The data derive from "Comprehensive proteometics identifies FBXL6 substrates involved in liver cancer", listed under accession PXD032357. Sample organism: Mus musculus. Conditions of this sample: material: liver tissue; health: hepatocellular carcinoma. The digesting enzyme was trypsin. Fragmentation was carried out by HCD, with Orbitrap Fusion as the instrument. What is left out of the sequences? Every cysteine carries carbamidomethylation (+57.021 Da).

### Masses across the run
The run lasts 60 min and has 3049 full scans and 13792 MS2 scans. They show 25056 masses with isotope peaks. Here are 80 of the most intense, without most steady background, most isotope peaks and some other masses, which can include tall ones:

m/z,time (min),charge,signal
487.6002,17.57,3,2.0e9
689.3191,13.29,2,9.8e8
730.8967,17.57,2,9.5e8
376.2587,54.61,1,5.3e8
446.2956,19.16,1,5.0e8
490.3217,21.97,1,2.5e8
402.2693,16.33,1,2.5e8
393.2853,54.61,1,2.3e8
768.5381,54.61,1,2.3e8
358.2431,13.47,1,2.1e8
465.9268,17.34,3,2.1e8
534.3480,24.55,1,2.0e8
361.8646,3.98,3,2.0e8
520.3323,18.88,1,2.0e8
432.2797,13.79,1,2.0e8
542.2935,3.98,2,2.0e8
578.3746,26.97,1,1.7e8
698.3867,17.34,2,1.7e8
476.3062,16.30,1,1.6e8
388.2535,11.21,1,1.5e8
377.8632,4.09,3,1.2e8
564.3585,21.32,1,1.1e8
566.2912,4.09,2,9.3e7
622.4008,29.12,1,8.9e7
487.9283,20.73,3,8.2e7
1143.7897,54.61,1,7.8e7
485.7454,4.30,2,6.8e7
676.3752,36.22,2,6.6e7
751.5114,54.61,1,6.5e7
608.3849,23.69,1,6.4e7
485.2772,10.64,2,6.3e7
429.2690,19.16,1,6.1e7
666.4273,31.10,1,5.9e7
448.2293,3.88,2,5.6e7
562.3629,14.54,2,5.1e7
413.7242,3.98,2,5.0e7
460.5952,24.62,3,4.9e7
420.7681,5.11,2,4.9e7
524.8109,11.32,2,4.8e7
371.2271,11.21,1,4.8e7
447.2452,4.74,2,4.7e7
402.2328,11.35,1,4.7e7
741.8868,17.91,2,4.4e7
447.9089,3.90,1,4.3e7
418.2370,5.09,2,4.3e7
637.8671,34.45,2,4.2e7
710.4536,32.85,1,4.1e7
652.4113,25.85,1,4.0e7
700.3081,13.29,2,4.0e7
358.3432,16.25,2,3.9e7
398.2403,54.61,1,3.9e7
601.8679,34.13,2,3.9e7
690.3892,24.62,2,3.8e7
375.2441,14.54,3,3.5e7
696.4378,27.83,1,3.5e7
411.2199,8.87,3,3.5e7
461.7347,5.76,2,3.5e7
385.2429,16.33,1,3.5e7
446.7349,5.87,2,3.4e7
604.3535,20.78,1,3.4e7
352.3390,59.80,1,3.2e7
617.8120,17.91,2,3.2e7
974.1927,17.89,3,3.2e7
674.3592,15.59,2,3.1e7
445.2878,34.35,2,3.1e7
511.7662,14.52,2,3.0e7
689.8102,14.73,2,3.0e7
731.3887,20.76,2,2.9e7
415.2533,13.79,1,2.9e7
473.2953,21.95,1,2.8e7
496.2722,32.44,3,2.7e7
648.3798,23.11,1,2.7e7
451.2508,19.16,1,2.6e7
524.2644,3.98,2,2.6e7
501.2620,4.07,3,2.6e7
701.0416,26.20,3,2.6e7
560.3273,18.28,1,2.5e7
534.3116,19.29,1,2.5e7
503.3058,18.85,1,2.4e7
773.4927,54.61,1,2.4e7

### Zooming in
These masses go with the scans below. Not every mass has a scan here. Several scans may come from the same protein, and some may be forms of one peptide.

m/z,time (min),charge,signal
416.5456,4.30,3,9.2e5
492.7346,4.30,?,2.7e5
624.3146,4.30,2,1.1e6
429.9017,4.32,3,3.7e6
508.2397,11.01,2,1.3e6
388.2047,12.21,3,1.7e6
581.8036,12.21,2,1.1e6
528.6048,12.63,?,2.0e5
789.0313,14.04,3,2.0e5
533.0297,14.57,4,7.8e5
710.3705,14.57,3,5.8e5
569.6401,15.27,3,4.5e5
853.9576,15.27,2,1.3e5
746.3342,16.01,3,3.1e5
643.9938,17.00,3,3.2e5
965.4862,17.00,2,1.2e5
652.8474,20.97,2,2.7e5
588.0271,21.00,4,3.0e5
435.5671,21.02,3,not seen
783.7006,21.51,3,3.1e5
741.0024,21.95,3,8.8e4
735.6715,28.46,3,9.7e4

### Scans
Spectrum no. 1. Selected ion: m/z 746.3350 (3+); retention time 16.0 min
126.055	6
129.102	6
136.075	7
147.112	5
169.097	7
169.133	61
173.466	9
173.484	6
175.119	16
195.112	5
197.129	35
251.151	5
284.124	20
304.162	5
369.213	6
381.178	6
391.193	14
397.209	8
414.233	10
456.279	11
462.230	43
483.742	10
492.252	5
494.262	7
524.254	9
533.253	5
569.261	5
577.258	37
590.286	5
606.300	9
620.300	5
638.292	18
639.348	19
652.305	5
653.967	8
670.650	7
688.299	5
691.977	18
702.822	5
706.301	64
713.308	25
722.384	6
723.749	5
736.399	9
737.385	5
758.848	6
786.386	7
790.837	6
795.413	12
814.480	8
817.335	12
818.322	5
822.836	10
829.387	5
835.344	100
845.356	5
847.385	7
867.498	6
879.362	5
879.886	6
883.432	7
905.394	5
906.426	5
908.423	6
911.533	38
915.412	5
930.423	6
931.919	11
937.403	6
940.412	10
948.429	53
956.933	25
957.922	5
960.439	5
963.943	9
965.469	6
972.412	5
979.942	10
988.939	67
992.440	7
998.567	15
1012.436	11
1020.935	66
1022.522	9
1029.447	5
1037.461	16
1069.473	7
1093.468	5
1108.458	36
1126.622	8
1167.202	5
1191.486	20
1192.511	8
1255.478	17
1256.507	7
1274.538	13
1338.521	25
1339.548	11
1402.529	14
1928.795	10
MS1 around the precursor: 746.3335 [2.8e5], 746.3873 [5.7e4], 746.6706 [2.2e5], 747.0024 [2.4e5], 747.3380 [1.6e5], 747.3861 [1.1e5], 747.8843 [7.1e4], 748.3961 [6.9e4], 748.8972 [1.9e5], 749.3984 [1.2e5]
Rank 1: VPPADLK(gg)M(ox)M(ox)CLEEDASER
Certainty: very high
Source protein: Solute carrier family 22 member 1 (Slc22a1, O08966)
Ions assigned: 175.119: y1, 304.162: y2, 391.193: y3, 462.230: y4, 577.258: y5, 706.301: y6, 835.344: y7, 948.429: y8, 1108.458: y9, 1402.529: y11, 822.836: y12^2, 972.412: y15^2, 1020.935: y16^2, 1069.473: y17^2, 713.308: y17^3, 197.129: b2, 817.335: y7-H2O, 818.322: y7-NH3, 930.423: y8-H2O, 790.837: y12-CH4SO^2, 940.412: y15-CH4SO^2, 988.939: y16-CH4SO^2, 1037.461: y17-CH4SO^2, 965.469: b8-NH3, 169.133: a2, 169.097: int PA, 195.112: int PP, 284.124: int PAD, 381.178: int PPAD, 397.209: int PADL, 494.262: int PPADL, 639.348: int PADLK(gg), 736.399: int PPADLK(gg), 786.386: int PADLK(gg)M(ox)

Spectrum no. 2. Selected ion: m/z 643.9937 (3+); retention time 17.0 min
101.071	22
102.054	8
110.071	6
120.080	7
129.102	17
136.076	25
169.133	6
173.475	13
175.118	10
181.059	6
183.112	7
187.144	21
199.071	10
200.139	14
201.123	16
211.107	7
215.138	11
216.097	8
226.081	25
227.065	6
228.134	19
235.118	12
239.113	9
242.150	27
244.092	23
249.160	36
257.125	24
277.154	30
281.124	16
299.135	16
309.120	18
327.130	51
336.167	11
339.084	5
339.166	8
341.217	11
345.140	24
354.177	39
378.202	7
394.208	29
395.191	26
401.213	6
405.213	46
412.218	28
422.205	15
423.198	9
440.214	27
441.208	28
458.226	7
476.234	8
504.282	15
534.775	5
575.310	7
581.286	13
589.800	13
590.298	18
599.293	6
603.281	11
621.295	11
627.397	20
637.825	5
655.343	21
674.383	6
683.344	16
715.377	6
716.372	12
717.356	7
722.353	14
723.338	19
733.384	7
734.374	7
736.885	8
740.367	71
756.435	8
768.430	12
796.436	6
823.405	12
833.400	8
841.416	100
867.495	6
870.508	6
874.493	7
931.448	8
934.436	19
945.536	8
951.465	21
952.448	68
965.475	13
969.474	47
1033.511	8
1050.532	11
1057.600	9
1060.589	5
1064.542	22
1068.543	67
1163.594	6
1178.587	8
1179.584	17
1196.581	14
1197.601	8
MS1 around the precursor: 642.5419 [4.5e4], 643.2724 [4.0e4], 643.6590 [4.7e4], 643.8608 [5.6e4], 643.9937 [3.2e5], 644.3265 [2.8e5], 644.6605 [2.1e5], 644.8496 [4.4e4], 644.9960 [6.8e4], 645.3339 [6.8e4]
Rank 1: ENTIYLQVQTGK(gg)SPHT
Certainty: very high
Source protein: Solute carrier family 22 member 1 (Slc22a1, O08966)
Ions assigned: 257.125: y2, 354.177: y3, 441.208: y4, 683.344: y5, 740.367: y6, 841.416: y7, 969.474: y8, 1068.543: y9, 534.775: y9^2, 655.343: y11^2, 736.885: y12^2, 244.092: b2, 345.140: b3, 458.226: b4, 734.374: b6, 239.113: y2-H2O, 336.167: y3-H2O, 423.198: y4-H2O, 722.353: y6-H2O, 723.338: y6-NH3, 823.405: y7-H2O, 951.465: y8-H2O, 952.448: y8-NH3, 476.234: y8-H2O^2, 1050.532: y9-H2O, 1178.587: y10-H2O, 1179.584: y10-NH3, 589.800: y10-H2O^2, 226.081: b2-H2O, 227.065: b2-NH3, 327.130: b3-H2O, 440.214: b4-H2O, 603.281: b5-H2O, 102.054: a1, 216.097: a2, 187.144: int TI-CO, 200.139: int QV-CO, 215.138: int TI, 228.134: int QV, 235.118: int PH, 242.150: int LQ, 249.160: int IY-CO, 277.154: int IY, 341.217: int LQV, 378.202: int TIY, 401.213: int TGK(gg), 405.213: int YLQ, 504.282: int YLQV, 101.071: Imm-Q, 110.071: Imm-H, 136.076: Imm-Y, 590.298: y10-H2O^2 iso1

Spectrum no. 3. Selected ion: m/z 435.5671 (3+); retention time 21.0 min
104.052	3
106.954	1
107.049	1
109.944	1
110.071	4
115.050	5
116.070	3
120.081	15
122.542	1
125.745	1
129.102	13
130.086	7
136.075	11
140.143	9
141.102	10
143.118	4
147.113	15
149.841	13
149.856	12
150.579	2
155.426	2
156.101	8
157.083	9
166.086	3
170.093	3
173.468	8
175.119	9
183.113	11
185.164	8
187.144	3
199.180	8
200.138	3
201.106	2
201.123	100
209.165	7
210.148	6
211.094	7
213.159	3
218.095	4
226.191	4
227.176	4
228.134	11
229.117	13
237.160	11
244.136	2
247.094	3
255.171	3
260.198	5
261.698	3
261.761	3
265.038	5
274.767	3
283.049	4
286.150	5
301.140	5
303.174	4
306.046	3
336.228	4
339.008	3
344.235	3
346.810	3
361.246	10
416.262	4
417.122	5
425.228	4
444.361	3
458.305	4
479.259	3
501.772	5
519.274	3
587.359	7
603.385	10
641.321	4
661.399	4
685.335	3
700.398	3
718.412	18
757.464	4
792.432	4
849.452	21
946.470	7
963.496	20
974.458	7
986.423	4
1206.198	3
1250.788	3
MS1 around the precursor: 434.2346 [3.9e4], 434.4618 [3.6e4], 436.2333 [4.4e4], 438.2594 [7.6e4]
Rank 1: DILNMDK(gg)TLK
Certainty: very high
Source protein: Carbamoyl-phosphate synthase [ammonia], mitochondrial (Cps1, Q8C196)
Ions assigned: 147.113: y1, 260.198: y2, 361.246: y3, 603.385: y4, 718.412: y5, 849.452: y6, 425.228: y6^2, 963.496: y7, 229.117: b2, 129.102: y1-H2O, 130.086: y1-NH3, 700.398: y5-H2O, 946.470: y7-NH3, 201.123: a2, 104.052: Imm-M

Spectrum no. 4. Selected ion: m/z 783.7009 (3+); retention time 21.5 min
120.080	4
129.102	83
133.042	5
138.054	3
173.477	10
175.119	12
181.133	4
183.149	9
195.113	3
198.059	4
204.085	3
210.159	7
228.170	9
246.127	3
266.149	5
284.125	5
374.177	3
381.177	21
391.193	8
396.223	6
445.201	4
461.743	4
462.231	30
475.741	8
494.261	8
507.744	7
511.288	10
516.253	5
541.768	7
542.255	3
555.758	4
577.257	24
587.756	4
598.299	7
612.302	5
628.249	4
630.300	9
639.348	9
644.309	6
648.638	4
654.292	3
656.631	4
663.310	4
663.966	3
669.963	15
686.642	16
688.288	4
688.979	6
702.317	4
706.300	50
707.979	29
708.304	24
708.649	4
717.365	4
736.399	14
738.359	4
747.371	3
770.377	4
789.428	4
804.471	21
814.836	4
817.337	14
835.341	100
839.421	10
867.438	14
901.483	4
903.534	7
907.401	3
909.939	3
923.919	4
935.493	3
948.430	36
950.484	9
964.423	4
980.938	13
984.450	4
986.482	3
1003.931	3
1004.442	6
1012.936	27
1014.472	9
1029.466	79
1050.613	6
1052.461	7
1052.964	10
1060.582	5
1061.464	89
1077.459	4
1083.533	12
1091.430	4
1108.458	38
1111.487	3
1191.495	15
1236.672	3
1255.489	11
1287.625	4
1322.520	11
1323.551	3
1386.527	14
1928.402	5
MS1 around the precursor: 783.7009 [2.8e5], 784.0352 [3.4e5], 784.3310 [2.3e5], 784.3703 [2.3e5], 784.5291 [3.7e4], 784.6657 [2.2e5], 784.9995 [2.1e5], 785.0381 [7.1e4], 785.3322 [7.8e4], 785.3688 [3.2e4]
Against scan 1, the neutral mass is about 112.10 Da heavier. The peaks in common include scan 1's y1, y3, y4, y5, y6, y7, y8 and y9.
Rank 1: KVPPADLK(gg)MM(ox)CLEEDASER
Certainty: very high
Source protein: Solute carrier family 22 member 1 (Slc22a1, O08966)
Ions assigned: 175.119: y1, 391.193: y3, 462.231: y4, 577.257: y5, 706.300: y6, 835.341: y7, 948.430: y8, 1108.458: y9, 1255.489: y10, 628.249: y10^2, 1386.527: y11, 814.836: y12^2, 964.423: y15^2, 1012.936: y16^2, 1061.464: y17^2, 707.979: y17^3, 228.170: b2, 445.201: y4-NH3, 688.288: y6-H2O, 817.337: y7-H2O, 1091.430: y9-NH3, 1191.495: y10-CH4SO, 980.938: y16-CH4SO^2, 1003.931: y16-H2O^2, 1029.466: y17-CH4SO^2, 1052.461: y17-H2O^2, 1052.964: y17-NH3^2, 210.159: b2-H2O, 1014.472: b17-H2O^2, 195.113: int PP, 266.149: int PPA, 284.125: int PAD, 381.177: int PPAD, 494.261: int PPADL, 639.348: int PADLK(gg), 736.399: int PPADLK(gg), 133.042: Imm-C(cam)

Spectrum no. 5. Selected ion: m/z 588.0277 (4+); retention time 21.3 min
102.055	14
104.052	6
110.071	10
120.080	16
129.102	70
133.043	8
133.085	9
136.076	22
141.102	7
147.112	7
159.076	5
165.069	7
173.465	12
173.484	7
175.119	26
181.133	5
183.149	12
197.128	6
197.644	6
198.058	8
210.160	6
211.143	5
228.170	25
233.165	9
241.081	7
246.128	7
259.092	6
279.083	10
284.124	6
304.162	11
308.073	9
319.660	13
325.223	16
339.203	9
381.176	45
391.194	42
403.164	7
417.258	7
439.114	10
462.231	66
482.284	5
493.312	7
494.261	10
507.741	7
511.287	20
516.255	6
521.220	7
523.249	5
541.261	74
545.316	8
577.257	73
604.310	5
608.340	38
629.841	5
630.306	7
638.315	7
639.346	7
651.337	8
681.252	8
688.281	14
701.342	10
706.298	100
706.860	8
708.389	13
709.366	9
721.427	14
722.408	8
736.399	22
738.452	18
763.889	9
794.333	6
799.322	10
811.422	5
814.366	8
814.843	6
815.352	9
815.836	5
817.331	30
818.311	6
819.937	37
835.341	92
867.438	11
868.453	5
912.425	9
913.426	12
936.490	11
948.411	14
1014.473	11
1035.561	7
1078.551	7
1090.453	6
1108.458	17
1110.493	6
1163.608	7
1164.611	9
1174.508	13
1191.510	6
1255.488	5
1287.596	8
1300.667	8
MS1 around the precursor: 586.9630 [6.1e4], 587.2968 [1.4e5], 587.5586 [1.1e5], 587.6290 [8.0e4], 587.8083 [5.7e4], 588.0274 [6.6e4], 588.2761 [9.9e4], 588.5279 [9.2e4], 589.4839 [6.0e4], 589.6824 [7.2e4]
The same neutral mass as scan 4, in a different charge state and at about the same time. Shared peaks include that scan's y3, y4, y5, y6, y7, y9, y10 and y12^2.
Rank 1: KVPPADLK(gg)MM(ox)CLEEDASER
Certainty: low
Other possibilities: KVPPADLK(gg)M(ox)MCLEEDASER, low
The site of the modification is ambiguous.
Source protein: Solute carrier family 22 member 1 (Slc22a1, O08966)
Ions assigned, assuming the first: 175.119: y1, 304.162: y2, 391.194: y3, 462.231: y4, 577.257: y5, 706.298: y6, 835.341: y7, 1108.458: y9, 1255.488: y10, 814.843: y12^2, 228.170: b2, 325.223: b3, 493.312: b5, 608.340: b6, 721.427: b7, 482.284: b8^2, 701.342: b11^2, 817.331: y7-H2O, 818.311: y7-NH3, 1090.453: y9-H2O, 210.160: b2-H2O, 211.143: b2-NH3, 1014.473: b17-H2O^2, 159.076: int AS, 197.128: int VP, 241.081: int EE-H2O, 259.092: int EE, 279.083: int MM(ox), 284.124: int PAD, 308.073: int M(ox)C, 381.176: int PPAD, 403.164: int CLE, 439.114: int MM(ox)C, 494.261: int PPADL, 521.220: int K(gg)MM(ox), 639.346: int PADLK(gg), 681.252: int K(gg)MM(ox)C, 736.399: int PPADLK(gg), 102.055: Imm-E, 104.052: Imm-M, 133.043: Imm-C(cam)

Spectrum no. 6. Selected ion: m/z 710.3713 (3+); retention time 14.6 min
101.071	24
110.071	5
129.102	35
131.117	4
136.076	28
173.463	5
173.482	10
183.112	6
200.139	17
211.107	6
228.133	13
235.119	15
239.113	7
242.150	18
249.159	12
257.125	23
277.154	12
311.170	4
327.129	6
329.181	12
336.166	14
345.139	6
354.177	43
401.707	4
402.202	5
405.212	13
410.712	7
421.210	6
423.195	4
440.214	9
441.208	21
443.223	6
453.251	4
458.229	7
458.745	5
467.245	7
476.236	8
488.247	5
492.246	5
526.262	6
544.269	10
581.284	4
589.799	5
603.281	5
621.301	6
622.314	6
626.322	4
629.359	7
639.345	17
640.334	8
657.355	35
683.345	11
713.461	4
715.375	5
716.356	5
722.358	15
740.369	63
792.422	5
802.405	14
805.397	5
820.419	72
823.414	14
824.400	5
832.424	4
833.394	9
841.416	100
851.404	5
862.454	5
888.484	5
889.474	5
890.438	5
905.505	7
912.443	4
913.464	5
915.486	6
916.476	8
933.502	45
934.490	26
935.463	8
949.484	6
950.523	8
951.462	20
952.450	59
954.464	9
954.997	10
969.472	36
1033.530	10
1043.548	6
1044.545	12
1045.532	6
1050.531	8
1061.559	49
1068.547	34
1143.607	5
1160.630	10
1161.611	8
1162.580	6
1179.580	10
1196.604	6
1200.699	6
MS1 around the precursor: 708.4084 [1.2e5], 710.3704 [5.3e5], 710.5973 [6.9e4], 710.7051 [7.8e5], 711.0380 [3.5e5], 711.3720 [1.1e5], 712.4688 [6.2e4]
Compared with scan 2, this peptide measures about 199.13 Da heavier. The peaks in common include that scan's y2, y3, y4, y5, y6, y7, y8 and y9. Moved by the same mass: scan 2's b2 to 443.223 (b4 here), b3 to 544.269 (b5 here), b4 to 657.355 (b6 here), b6 to 933.502 (b8 here).
Rank 1: AKENTIYLQVQTGK(gg)SPHT
Certainty: very high
Source protein: Solute carrier family 22 member 1 (Slc22a1, O08966)
Ions assigned: 257.125: y2, 354.177: y3, 441.208: y4, 683.345: y5, 740.369: y6, 841.416: y7, 421.210: y7^2, 969.472: y8, 1068.547: y9, 1196.604: y10, 200.139: b2, 329.181: b3, 443.223: b4, 544.269: b5, 657.355: b6, 820.419: b7, 410.712: b7^2, 933.502: b8, 1061.559: b9, 1160.630: b10, 239.113: y2-H2O, 336.166: y3-H2O, 423.195: y4-H2O, 722.358: y6-H2O, 951.462: y8-H2O, 952.450: y8-NH3, 476.236: y8-H2O^2, 1050.531: y9-H2O, 1179.580: y10-NH3, 589.799: y10-H2O^2, 183.112: b2-NH3, 311.170: b3-H2O, 526.262: b5-H2O, 639.345: b6-H2O, 640.334: b6-NH3, 802.405: b7-H2O, 401.707: b7-H2O^2, 402.202: b7-NH3^2, 915.486: b8-H2O, 916.476: b8-NH3, 458.745: b8-NH3^2, 1043.548: b9-H2O, 1143.607: b10-NH3, 715.375: b13-NH3^2, 629.359: a6, 792.422: a7, 905.505: a8, 228.133: int QV, 235.119: int PH, 242.150: int LQ, 249.159: int IY-CO, 277.154: int IY, 327.129: int ENT-H2O, 345.139: int ENT, 405.212: int YLQ, 488.247: int TGK(gg)S, 492.246: int NTIY, 101.071: Imm-Q, 110.071: Imm-H, 136.076: Imm-Y

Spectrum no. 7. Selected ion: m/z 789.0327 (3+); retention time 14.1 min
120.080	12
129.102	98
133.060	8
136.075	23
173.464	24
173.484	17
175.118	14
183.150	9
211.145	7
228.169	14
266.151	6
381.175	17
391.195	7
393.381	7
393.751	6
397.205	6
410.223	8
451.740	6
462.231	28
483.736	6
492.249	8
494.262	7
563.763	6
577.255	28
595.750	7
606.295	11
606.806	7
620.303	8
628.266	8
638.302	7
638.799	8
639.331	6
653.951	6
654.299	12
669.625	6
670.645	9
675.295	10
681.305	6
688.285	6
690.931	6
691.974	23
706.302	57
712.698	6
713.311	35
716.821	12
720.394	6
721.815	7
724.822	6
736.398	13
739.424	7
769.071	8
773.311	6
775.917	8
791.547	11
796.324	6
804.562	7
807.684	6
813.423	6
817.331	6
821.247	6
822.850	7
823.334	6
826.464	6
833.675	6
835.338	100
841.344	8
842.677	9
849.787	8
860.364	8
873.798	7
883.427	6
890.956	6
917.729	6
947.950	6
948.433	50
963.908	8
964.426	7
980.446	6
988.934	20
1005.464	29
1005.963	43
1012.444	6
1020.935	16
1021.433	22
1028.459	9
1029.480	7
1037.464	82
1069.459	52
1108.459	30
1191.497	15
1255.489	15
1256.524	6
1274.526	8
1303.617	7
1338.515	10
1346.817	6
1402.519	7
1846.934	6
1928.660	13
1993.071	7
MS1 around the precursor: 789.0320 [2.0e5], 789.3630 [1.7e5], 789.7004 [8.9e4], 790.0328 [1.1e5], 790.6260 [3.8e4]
Compared with scan 4, the neutral mass is about 16.00 Da heavier. Shared peaks include that scan's y3, y4, y5, y6, y7, y8, y9 and y10. Shifted by that mass, divided by the ion's charge: scan 4's y11 to 1402.519, y12^2 to 822.850, y16^2 to 1020.935, y17^2 to 1069.459, y17^3 to 713.311.
Rank 1: KVPPADLK(gg)M(ox)M(ox)CLEEDASER
Certainty: very high
Source protein: Solute carrier family 22 member 1 (Slc22a1, O08966)
Ions assigned: 175.118: y1, 391.195: y3, 462.231: y4, 577.255: y5, 706.302: y6, 835.338: y7, 948.433: y8, 1108.459: y9, 1255.489: y10, 1402.519: y11, 822.850: y12^2, 1020.935: y16^2, 1069.459: y17^2, 713.311: y17^3, 228.169: b2, 688.285: y6-H2O, 817.331: y7-H2O, 1191.497: y10-CH4SO, 963.908: y15-NH3^2, 988.934: y16-CH4SO^2, 1012.444: y16-NH3^2, 1037.464: y17-CH4SO^2, 211.145: b2-NH3, 620.303: b10-H2O^2, 266.151: int PPA, 381.175: int PPAD, 397.205: int PADL, 494.262: int PPADL, 736.398: int PPADLK(gg), 1021.433: y16^2 iso1

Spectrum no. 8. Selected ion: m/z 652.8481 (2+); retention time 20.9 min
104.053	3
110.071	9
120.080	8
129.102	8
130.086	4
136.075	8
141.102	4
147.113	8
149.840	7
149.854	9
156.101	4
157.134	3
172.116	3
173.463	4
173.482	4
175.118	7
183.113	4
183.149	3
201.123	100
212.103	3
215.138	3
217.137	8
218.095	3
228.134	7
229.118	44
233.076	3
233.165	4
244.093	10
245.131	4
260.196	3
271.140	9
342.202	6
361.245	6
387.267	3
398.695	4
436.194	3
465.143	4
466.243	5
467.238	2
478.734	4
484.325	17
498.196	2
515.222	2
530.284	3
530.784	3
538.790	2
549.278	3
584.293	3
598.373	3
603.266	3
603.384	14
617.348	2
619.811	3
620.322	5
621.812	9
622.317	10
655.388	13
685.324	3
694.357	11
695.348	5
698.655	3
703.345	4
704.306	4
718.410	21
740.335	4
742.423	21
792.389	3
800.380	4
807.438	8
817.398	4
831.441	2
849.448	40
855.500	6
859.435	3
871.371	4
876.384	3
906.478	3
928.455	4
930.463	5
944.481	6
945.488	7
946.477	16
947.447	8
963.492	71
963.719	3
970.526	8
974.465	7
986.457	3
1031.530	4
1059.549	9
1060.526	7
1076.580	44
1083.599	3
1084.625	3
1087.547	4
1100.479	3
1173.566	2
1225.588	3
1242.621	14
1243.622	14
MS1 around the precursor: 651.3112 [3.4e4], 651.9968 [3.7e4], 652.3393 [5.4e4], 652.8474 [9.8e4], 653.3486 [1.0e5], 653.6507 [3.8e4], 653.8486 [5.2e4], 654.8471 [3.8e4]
The same neutral mass as scan 3, at another charge and at about the same time. Recurring here: that scan's b2, y1, y2, y3, y4, y5, y6 and y7.
Rank 1: DILNMDK(gg)TLK
Certainty: very high
Source protein: Carbamoyl-phosphate synthase [ammonia], mitochondrial (Cps1, Q8C196)
Ions assigned: 147.113: y1, 260.196: y2, 361.245: y3, 603.384: y4, 718.410: y5, 849.448: y6, 963.492: y7, 1076.580: y8, 538.790: y8^2, 229.118: b2, 342.202: b3, 129.102: y1-H2O, 130.086: y1-NH3, 831.441: y6-H2O, 945.488: y7-H2O, 1059.549: y8-NH3, 530.284: y8-NH3^2, 201.123: a2, 215.138: int TL, 228.134: int LN, 104.053: Imm-M, 530.784: y8-NH3^2 iso1

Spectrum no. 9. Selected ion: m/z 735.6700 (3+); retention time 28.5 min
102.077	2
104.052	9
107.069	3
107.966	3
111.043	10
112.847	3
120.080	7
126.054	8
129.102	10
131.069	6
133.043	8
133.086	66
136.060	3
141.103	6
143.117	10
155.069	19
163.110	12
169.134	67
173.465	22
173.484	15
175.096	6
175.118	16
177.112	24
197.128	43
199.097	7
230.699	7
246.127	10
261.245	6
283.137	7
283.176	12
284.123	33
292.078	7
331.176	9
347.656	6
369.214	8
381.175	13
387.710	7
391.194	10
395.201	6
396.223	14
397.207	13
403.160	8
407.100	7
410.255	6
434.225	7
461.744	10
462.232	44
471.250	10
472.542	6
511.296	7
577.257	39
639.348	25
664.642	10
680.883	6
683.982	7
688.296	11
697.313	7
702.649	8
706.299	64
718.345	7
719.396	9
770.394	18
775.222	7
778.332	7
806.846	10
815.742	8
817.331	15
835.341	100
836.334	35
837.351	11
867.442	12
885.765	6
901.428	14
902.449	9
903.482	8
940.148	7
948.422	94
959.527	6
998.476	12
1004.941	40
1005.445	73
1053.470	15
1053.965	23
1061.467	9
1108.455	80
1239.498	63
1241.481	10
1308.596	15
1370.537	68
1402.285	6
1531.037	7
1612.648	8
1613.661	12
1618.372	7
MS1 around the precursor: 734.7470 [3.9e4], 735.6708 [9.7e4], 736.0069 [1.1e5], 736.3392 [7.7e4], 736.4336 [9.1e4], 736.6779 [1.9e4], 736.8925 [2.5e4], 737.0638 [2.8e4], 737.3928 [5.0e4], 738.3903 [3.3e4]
Compared with scan 1, the neutral mass is about 31.99 Da lighter. Shared peaks include that scan's y1, y3, y4, y5, y6, y7, y8 and y9. Shifted by that mass, divided by the ion's charge: scan 1's y11 to 1370.537, y12^2 to 806.846, y16^2 to 1004.941, y17^2 to 1053.470, y17^3 to 702.649.
Rank 1: VPPADLK(gg)MMCLEEDASER
Certainty: very high
Source protein: Solute carrier family 22 member 1 (Slc22a1, O08966)
Ions assigned: 175.118: y1, 391.194: y3, 462.232: y4, 577.257: y5, 706.299: y6, 835.341: y7, 948.422: y8, 1108.455: y9, 1239.498: y10, 1370.537: y11, 806.846: y12^2, 1004.941: y16^2, 1053.470: y17^2, 702.649: y17^3, 197.128: b2, 688.296: y6-H2O, 817.331: y7-H2O, 169.134: a2, 284.123: int PAD, 292.078: int MC, 381.175: int PPAD, 397.207: int PADL, 639.348: int PADLK(gg), 104.052: Imm-M, 133.043: Imm-C(cam), 1005.445: y16^2 iso1, 1053.965: y17^2 iso1

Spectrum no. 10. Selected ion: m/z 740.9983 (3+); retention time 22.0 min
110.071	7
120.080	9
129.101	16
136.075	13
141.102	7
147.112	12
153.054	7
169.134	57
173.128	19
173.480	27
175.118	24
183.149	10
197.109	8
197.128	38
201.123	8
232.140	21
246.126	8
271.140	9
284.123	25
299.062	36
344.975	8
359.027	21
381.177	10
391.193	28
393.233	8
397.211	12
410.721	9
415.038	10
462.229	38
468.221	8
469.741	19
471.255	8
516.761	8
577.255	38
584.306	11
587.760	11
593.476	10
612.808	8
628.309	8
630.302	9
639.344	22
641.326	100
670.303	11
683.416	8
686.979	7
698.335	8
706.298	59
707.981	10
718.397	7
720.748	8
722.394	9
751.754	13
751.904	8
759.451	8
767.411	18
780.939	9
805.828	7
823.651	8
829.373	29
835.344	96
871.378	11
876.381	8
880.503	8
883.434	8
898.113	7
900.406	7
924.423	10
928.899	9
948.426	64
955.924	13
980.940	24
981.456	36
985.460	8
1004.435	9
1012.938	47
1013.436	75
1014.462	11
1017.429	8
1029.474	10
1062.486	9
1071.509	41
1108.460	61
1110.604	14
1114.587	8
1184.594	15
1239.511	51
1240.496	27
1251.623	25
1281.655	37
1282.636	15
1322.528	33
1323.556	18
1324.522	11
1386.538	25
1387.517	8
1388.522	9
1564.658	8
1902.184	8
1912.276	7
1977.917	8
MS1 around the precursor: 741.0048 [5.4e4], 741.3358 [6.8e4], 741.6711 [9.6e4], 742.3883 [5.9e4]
Against scan 1, the neutral mass is about 16.01 Da lighter. Shared peaks include scan 1's y1, y3, y4, y5, y6, y7, y8 and y9. Shifted by that mass, divided by the ion's charge: that scan's y11 to 1386.538, y16^2 to 1012.938, y17^3 to 707.981.
Rank 1: VPPADLK(gg)M(ox)MCLEEDASER
Certainty: moderate
Other possibilities: VPPADLK(gg)MM(ox)CLEEDASER, very low
The site of the modification is ambiguous.
Source protein: Solute carrier family 22 member 1 (Slc22a1, O08966)
Ions assigned, assuming the first: 175.118: y1, 391.193: y3, 462.229: y4, 577.255: y5, 706.298: y6, 835.344: y7, 948.426: y8, 1108.460: y9, 1239.511: y10, 1386.538: y11, 871.378: y13^2, 928.899: y14^2, 1012.938: y16^2, 707.981: y17^3, 197.128: b2, 1322.528: y11-CH4SO, 805.828: y12-H2O^2, 980.940: y16-CH4SO^2, 1004.435: y16-NH3^2, 169.134: a2, 284.123: int PAD, 381.177: int PPAD, 471.255: int DLK(gg), 639.344: int PADLK(gg), 1013.436: y16^2 iso1

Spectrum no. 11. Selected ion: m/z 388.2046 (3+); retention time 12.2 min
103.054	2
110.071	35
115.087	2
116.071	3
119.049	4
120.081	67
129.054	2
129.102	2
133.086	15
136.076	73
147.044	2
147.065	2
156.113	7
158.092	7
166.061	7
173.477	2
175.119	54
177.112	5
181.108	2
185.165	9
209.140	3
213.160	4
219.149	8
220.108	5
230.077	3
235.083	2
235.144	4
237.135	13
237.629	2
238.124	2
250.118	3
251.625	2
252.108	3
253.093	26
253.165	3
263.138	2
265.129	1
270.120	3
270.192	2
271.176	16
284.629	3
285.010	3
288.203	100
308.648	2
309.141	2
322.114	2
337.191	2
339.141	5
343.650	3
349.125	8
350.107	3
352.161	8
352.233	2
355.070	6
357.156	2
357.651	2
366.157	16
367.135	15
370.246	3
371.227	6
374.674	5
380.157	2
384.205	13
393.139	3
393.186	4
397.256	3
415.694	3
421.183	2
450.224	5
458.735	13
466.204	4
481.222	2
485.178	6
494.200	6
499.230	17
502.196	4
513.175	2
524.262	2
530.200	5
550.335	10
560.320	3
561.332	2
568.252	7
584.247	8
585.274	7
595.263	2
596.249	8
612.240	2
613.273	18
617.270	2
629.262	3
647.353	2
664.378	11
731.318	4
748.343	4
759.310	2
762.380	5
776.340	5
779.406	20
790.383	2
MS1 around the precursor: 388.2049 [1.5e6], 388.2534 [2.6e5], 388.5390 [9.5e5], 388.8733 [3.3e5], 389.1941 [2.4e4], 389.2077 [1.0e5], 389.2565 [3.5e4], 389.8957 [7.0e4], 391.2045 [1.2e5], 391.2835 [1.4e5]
Rank 1: FVHDNYVIR
Certainty: very high
Source protein: Carbamoyl-phosphate synthase [ammonia], mitochondrial (Cps1, Q8C196)
Ions assigned: 175.119: y1, 288.203: y2, 550.335: y4, 664.378: y5, 779.406: y6, 458.735: y7^2, 384.205: b3, 499.230: b4, 250.118: b4^2, 613.273: b5, 776.340: b6, 158.092: y1-NH3, 270.192: y2-H2O, 271.176: y2-NH3, 370.246: y3-NH3, 647.353: y5-NH3, 762.380: y6-NH3, 450.224: y7-NH3^2, 481.222: b4-H2O, 595.263: b5-H2O, 596.249: b5-NH3, 759.310: b6-NH3, 380.157: b6-NH3^2, 219.149: a2, 585.274: a5, 748.343: a6, 185.165: int VI-CO, 209.140: int VH-CO, 213.160: int VI, 230.077: int DN, 235.144: int YV-CO, 237.135: int VH, 253.093: int HD, 263.138: int YV, 352.161: int VHD, 367.135: int HDN, 393.139: int DNY, 466.204: int VHDN, 530.200: int HDNY, 110.071: Imm-H, 120.081: Imm-F, 136.076: Imm-Y

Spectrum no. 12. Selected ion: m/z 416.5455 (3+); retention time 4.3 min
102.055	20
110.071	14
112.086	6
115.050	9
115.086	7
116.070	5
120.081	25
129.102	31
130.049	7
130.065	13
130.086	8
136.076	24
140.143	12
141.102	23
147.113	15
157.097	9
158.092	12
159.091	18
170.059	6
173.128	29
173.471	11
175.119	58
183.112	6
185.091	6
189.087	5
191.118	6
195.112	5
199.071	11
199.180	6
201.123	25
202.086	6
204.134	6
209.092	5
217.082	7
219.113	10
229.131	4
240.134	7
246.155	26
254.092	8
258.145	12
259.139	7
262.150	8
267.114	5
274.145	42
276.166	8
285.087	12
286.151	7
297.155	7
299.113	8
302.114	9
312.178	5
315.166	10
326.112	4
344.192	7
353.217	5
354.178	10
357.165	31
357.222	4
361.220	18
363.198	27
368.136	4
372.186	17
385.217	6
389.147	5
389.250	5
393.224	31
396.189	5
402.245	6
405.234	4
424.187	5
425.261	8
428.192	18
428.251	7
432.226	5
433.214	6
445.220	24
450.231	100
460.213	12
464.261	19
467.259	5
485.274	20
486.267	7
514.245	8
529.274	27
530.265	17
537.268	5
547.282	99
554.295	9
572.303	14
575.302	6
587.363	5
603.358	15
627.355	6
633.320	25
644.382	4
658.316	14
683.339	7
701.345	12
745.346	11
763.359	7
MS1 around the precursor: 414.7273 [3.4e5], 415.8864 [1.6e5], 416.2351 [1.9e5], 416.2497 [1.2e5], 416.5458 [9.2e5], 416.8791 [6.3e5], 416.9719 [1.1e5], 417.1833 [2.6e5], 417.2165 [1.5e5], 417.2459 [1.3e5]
Rank 1: K(gg)ELSEPSSTR
Certainty: very high
Source protein: Carbamoyl-phosphate synthase [ammonia], mitochondrial (Cps1, Q8C196)
Ions assigned: 175.119: y1, 276.166: y2, 363.198: y3, 450.231: y4, 547.282: y5, 274.145: y5^2, 763.359: y7, 372.186: b2, 485.274: b3, 572.303: b4, 701.345: b5, 158.092: y1-NH3, 259.139: y2-NH3, 529.274: y5-H2O, 658.316: y6-H2O, 745.346: y7-H2O, 354.178: b2-H2O, 467.259: b3-H2O, 554.295: b4-H2O, 683.339: b5-H2O, 344.192: a2, 102.055: Imm-E, 112.086: Imm-R-NH3

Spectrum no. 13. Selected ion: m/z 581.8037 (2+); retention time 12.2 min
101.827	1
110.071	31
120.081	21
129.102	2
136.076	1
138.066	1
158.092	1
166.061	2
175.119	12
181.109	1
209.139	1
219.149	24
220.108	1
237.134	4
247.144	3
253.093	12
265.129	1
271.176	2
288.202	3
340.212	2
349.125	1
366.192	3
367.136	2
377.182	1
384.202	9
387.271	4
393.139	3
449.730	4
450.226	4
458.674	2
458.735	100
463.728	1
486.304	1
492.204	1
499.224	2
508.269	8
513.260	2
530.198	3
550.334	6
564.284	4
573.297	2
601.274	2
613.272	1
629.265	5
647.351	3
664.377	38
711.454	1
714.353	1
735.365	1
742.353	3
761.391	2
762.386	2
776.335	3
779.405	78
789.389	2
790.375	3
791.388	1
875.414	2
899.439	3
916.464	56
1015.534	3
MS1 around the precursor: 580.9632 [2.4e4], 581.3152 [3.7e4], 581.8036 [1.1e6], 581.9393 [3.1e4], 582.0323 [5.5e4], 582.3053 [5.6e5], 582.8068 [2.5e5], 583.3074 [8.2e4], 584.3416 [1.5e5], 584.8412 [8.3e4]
Same neutral mass as scan 11, at another charge and at about the same time. Recurring here: scan 11's b5, b6, y1, y2, y4, y5, y6 and y7^2.
Rank 1: FVHDNYVIR
Certainty: very high
Source protein: Carbamoyl-phosphate synthase [ammonia], mitochondrial (Cps1, Q8C196)
Ions assigned: 175.119: y1, 288.202: y2, 387.271: y3, 550.334: y4, 664.377: y5, 779.405: y6, 916.464: y7, 458.735: y7^2, 1015.534: y8, 508.269: y8^2, 247.144: b2, 384.202: b3, 613.272: b5, 776.335: b6, 158.092: y1-NH3, 271.176: y2-NH3, 647.351: y5-NH3, 761.391: y6-H2O, 899.439: y7-NH3, 449.730: y7-H2O^2, 450.226: y7-NH3^2, 366.192: b3-H2O, 219.149: a2, 209.139: int VH-CO, 237.134: int VH, 253.093: int HD, 367.136: int HDN, 377.182: int NYV, 393.139: int DNY, 530.198: int HDNY, 110.071: Imm-H, 120.081: Imm-F, 136.076: Imm-Y

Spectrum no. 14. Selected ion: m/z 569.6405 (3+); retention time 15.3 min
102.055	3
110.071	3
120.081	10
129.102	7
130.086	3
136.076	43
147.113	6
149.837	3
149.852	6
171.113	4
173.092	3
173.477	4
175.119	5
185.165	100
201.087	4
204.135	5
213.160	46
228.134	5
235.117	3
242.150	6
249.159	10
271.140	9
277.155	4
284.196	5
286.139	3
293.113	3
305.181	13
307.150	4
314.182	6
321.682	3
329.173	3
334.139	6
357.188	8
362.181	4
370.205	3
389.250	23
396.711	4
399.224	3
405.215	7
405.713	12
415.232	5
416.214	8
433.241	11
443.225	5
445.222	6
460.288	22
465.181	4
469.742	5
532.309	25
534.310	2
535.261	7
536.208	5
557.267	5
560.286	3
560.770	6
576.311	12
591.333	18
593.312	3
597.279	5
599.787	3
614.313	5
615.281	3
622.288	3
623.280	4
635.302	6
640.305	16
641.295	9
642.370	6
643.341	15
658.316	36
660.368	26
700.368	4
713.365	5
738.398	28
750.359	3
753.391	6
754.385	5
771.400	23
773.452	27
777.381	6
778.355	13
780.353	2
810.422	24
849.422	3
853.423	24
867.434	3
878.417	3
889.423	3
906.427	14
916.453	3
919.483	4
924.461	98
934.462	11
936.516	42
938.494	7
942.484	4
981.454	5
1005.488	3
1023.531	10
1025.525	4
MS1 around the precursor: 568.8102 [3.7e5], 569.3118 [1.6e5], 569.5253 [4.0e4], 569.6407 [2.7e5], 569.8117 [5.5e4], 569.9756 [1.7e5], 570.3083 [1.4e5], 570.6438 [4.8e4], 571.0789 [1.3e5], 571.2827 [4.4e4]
Rank 1: AK(gg)ENTIYLQVQTGK
Certainty: very high
Source protein: Solute carrier family 22 member 1 (Slc22a1, O08966)
Ions assigned: 147.113: y1, 204.135: y2, 305.181: y3, 433.241: y4, 532.309: y5, 660.368: y6, 773.452: y7, 936.516: y8, 314.182: b2, 443.225: b3, 557.267: b4, 658.316: b5, 771.400: b6, 934.462: b7, 129.102: y1-H2O, 130.086: y1-NH3, 416.214: y4-NH3, 643.341: y6-NH3, 321.682: y6-H2O^2, 919.483: y8-NH3, 640.305: b5-H2O, 641.295: b5-NH3, 753.391: b6-H2O, 916.453: b7-H2O, 415.232: a3, 405.215: int YLQ, 102.055: Imm-E, 136.076: Imm-Y

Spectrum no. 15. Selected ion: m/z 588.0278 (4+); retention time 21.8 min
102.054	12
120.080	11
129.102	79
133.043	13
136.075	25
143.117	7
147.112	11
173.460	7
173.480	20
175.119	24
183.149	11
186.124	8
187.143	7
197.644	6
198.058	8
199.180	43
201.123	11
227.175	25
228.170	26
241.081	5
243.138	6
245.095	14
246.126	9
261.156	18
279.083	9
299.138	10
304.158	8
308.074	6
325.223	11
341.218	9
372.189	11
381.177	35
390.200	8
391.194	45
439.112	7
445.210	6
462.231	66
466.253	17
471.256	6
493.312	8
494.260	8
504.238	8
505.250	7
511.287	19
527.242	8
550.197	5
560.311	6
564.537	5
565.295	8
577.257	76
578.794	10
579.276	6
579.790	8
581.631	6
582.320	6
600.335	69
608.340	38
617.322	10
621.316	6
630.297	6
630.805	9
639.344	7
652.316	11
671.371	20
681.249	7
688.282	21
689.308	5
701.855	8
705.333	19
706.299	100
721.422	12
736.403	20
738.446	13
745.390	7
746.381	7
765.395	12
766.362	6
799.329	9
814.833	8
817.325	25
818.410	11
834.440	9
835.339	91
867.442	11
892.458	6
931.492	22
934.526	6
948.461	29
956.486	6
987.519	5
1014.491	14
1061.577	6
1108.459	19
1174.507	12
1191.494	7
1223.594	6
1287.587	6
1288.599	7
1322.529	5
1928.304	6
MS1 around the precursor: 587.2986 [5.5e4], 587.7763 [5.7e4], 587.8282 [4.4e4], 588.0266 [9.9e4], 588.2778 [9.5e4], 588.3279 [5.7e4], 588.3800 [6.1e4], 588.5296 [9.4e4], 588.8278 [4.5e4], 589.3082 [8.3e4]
The same neutral mass as scan 4, at another charge and at about the same time. A modification may sit on another residue here, which would move the fragments between the two sites. The peaks in common include that scan's y1, y3, y4, y5, y6, y7, y9 and y12^2.
Rank 1: KVPPADLK(gg)M(ox)MCLEEDASER
Certainty: low
Other possibilities: KVPPADLK(gg)MM(ox)CLEEDASER, low
The site of the modification is ambiguous.
Source protein: Solute carrier family 22 member 1 (Slc22a1, O08966)
Ions assigned, assuming the first: 175.119: y1, 304.158: y2, 391.194: y3, 462.231: y4, 577.257: y5, 706.299: y6, 835.339: y7, 1108.459: y9, 814.833: y12^2, 228.170: b2, 325.223: b3, 493.312: b5, 608.340: b6, 721.422: b7, 621.316: b10^2, 445.210: y4-NH3, 688.282: y6-H2O, 817.325: y7-H2O, 1322.529: y11-CH4SO, 381.177: int PPAD, 439.112: int M(ox)MC, 471.256: int DLK(gg), 494.260: int PPADL, 639.344: int PADLK(gg), 681.249: int K(gg)M(ox)MC, 736.403: int PPADLK(gg), 102.054: Imm-E, 133.043: Imm-C(cam)

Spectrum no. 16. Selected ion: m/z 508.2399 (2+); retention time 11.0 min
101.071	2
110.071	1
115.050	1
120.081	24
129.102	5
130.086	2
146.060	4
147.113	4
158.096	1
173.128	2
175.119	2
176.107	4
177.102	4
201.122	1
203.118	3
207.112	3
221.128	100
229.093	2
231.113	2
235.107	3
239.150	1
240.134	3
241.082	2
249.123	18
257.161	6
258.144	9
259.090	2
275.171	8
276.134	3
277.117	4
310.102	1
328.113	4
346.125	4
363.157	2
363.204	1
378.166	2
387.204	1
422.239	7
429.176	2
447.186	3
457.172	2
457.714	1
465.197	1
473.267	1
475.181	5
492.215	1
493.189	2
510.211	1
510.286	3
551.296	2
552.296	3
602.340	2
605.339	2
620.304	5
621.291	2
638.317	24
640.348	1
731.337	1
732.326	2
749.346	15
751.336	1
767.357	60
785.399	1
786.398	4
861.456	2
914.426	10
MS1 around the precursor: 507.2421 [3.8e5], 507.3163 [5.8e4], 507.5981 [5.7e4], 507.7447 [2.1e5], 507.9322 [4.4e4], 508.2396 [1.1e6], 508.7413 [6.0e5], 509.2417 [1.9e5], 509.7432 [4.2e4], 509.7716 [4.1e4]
Rank 1: TFEESFQK
Certainty: very high
Source protein: Carbamoyl-phosphate synthase [ammonia], mitochondrial (Cps1, Q8C196)
Ions assigned: 147.113: y1, 275.171: y2, 422.239: y3, 638.317: y5, 767.357: y6, 914.426: y7, 457.714: y7^2, 249.123: b2, 378.166: b3, 129.102: y1-H2O, 130.086: y1-NH3, 257.161: y2-H2O, 258.144: y2-NH3, 620.304: y5-H2O, 621.291: y5-NH3, 749.346: y6-H2O, 231.113: b2-H2O, 221.128: a2, 207.112: int SF-CO, 235.107: int SF, 241.082: int EE-H2O, 259.090: int EE, 276.134: int FQ, 277.117: int FE, 328.113: int EES-H2O, 346.125: int EES, 493.189: int FEES, 101.071: Imm-Q, 120.081: Imm-F

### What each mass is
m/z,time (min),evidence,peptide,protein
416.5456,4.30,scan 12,K(gg)ELSEPSSTR,Cps1
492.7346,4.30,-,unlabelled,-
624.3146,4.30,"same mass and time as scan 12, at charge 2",K(gg)ELSEPSSTR,Cps1
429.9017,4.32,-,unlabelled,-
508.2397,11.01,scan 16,TFEESFQK,Cps1
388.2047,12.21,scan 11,FVHDNYVIR,Cps1
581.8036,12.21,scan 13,FVHDNYVIR,Cps1
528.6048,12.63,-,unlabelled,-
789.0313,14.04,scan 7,KVPPADLK(gg)M(ox)M(ox)CLEEDASER,Slc22a1
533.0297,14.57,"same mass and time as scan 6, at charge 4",AKENTIYLQVQTGK(gg)SPHT,Slc22a1
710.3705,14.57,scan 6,AKENTIYLQVQTGK(gg)SPHT,Slc22a1
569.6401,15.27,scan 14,AK(gg)ENTIYLQVQTGK,Slc22a1
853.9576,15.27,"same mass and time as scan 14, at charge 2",AK(gg)ENTIYLQVQTGK,Slc22a1
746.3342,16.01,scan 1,VPPADLK(gg)M(ox)M(ox)CLEEDASER,Slc22a1
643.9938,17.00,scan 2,ENTIYLQVQTGK(gg)SPHT,Slc22a1
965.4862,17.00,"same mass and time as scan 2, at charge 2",ENTIYLQVQTGK(gg)SPHT,Slc22a1
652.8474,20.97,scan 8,DILNMDK(gg)TLK,Cps1
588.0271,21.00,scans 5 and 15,KVPPADLK(gg)MM(ox)CLEEDASER (site uncertain),Slc22a1
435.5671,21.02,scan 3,DILNMDK(gg)TLK,Cps1
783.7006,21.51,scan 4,KVPPADLK(gg)MM(ox)CLEEDASER,Slc22a1
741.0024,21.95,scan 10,VPPADLK(gg)M(ox)MCLEEDASER (site uncertain),Slc22a1
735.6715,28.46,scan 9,VPPADLK(gg)MMCLEEDASER,Slc22a1

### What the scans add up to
- Scans 1, 2, 4, 5, 6, 7, 9, 10, 14 and 15: 5 peptides of Solute carrier family 22 member 1 (Slc22a1, O08966). These scans cover residues 312-330 and 539-556 of its 556 residues.
- Scans 3, 8, 11, 12, 13 and 16: 4 peptides of Carbamoyl-phosphate synthase [ammonia], mitochondrial (Cps1, Q8C196). These scans cover residues 804-811, 841-850, 883-892 and 1445-1453 of its 1500 residues.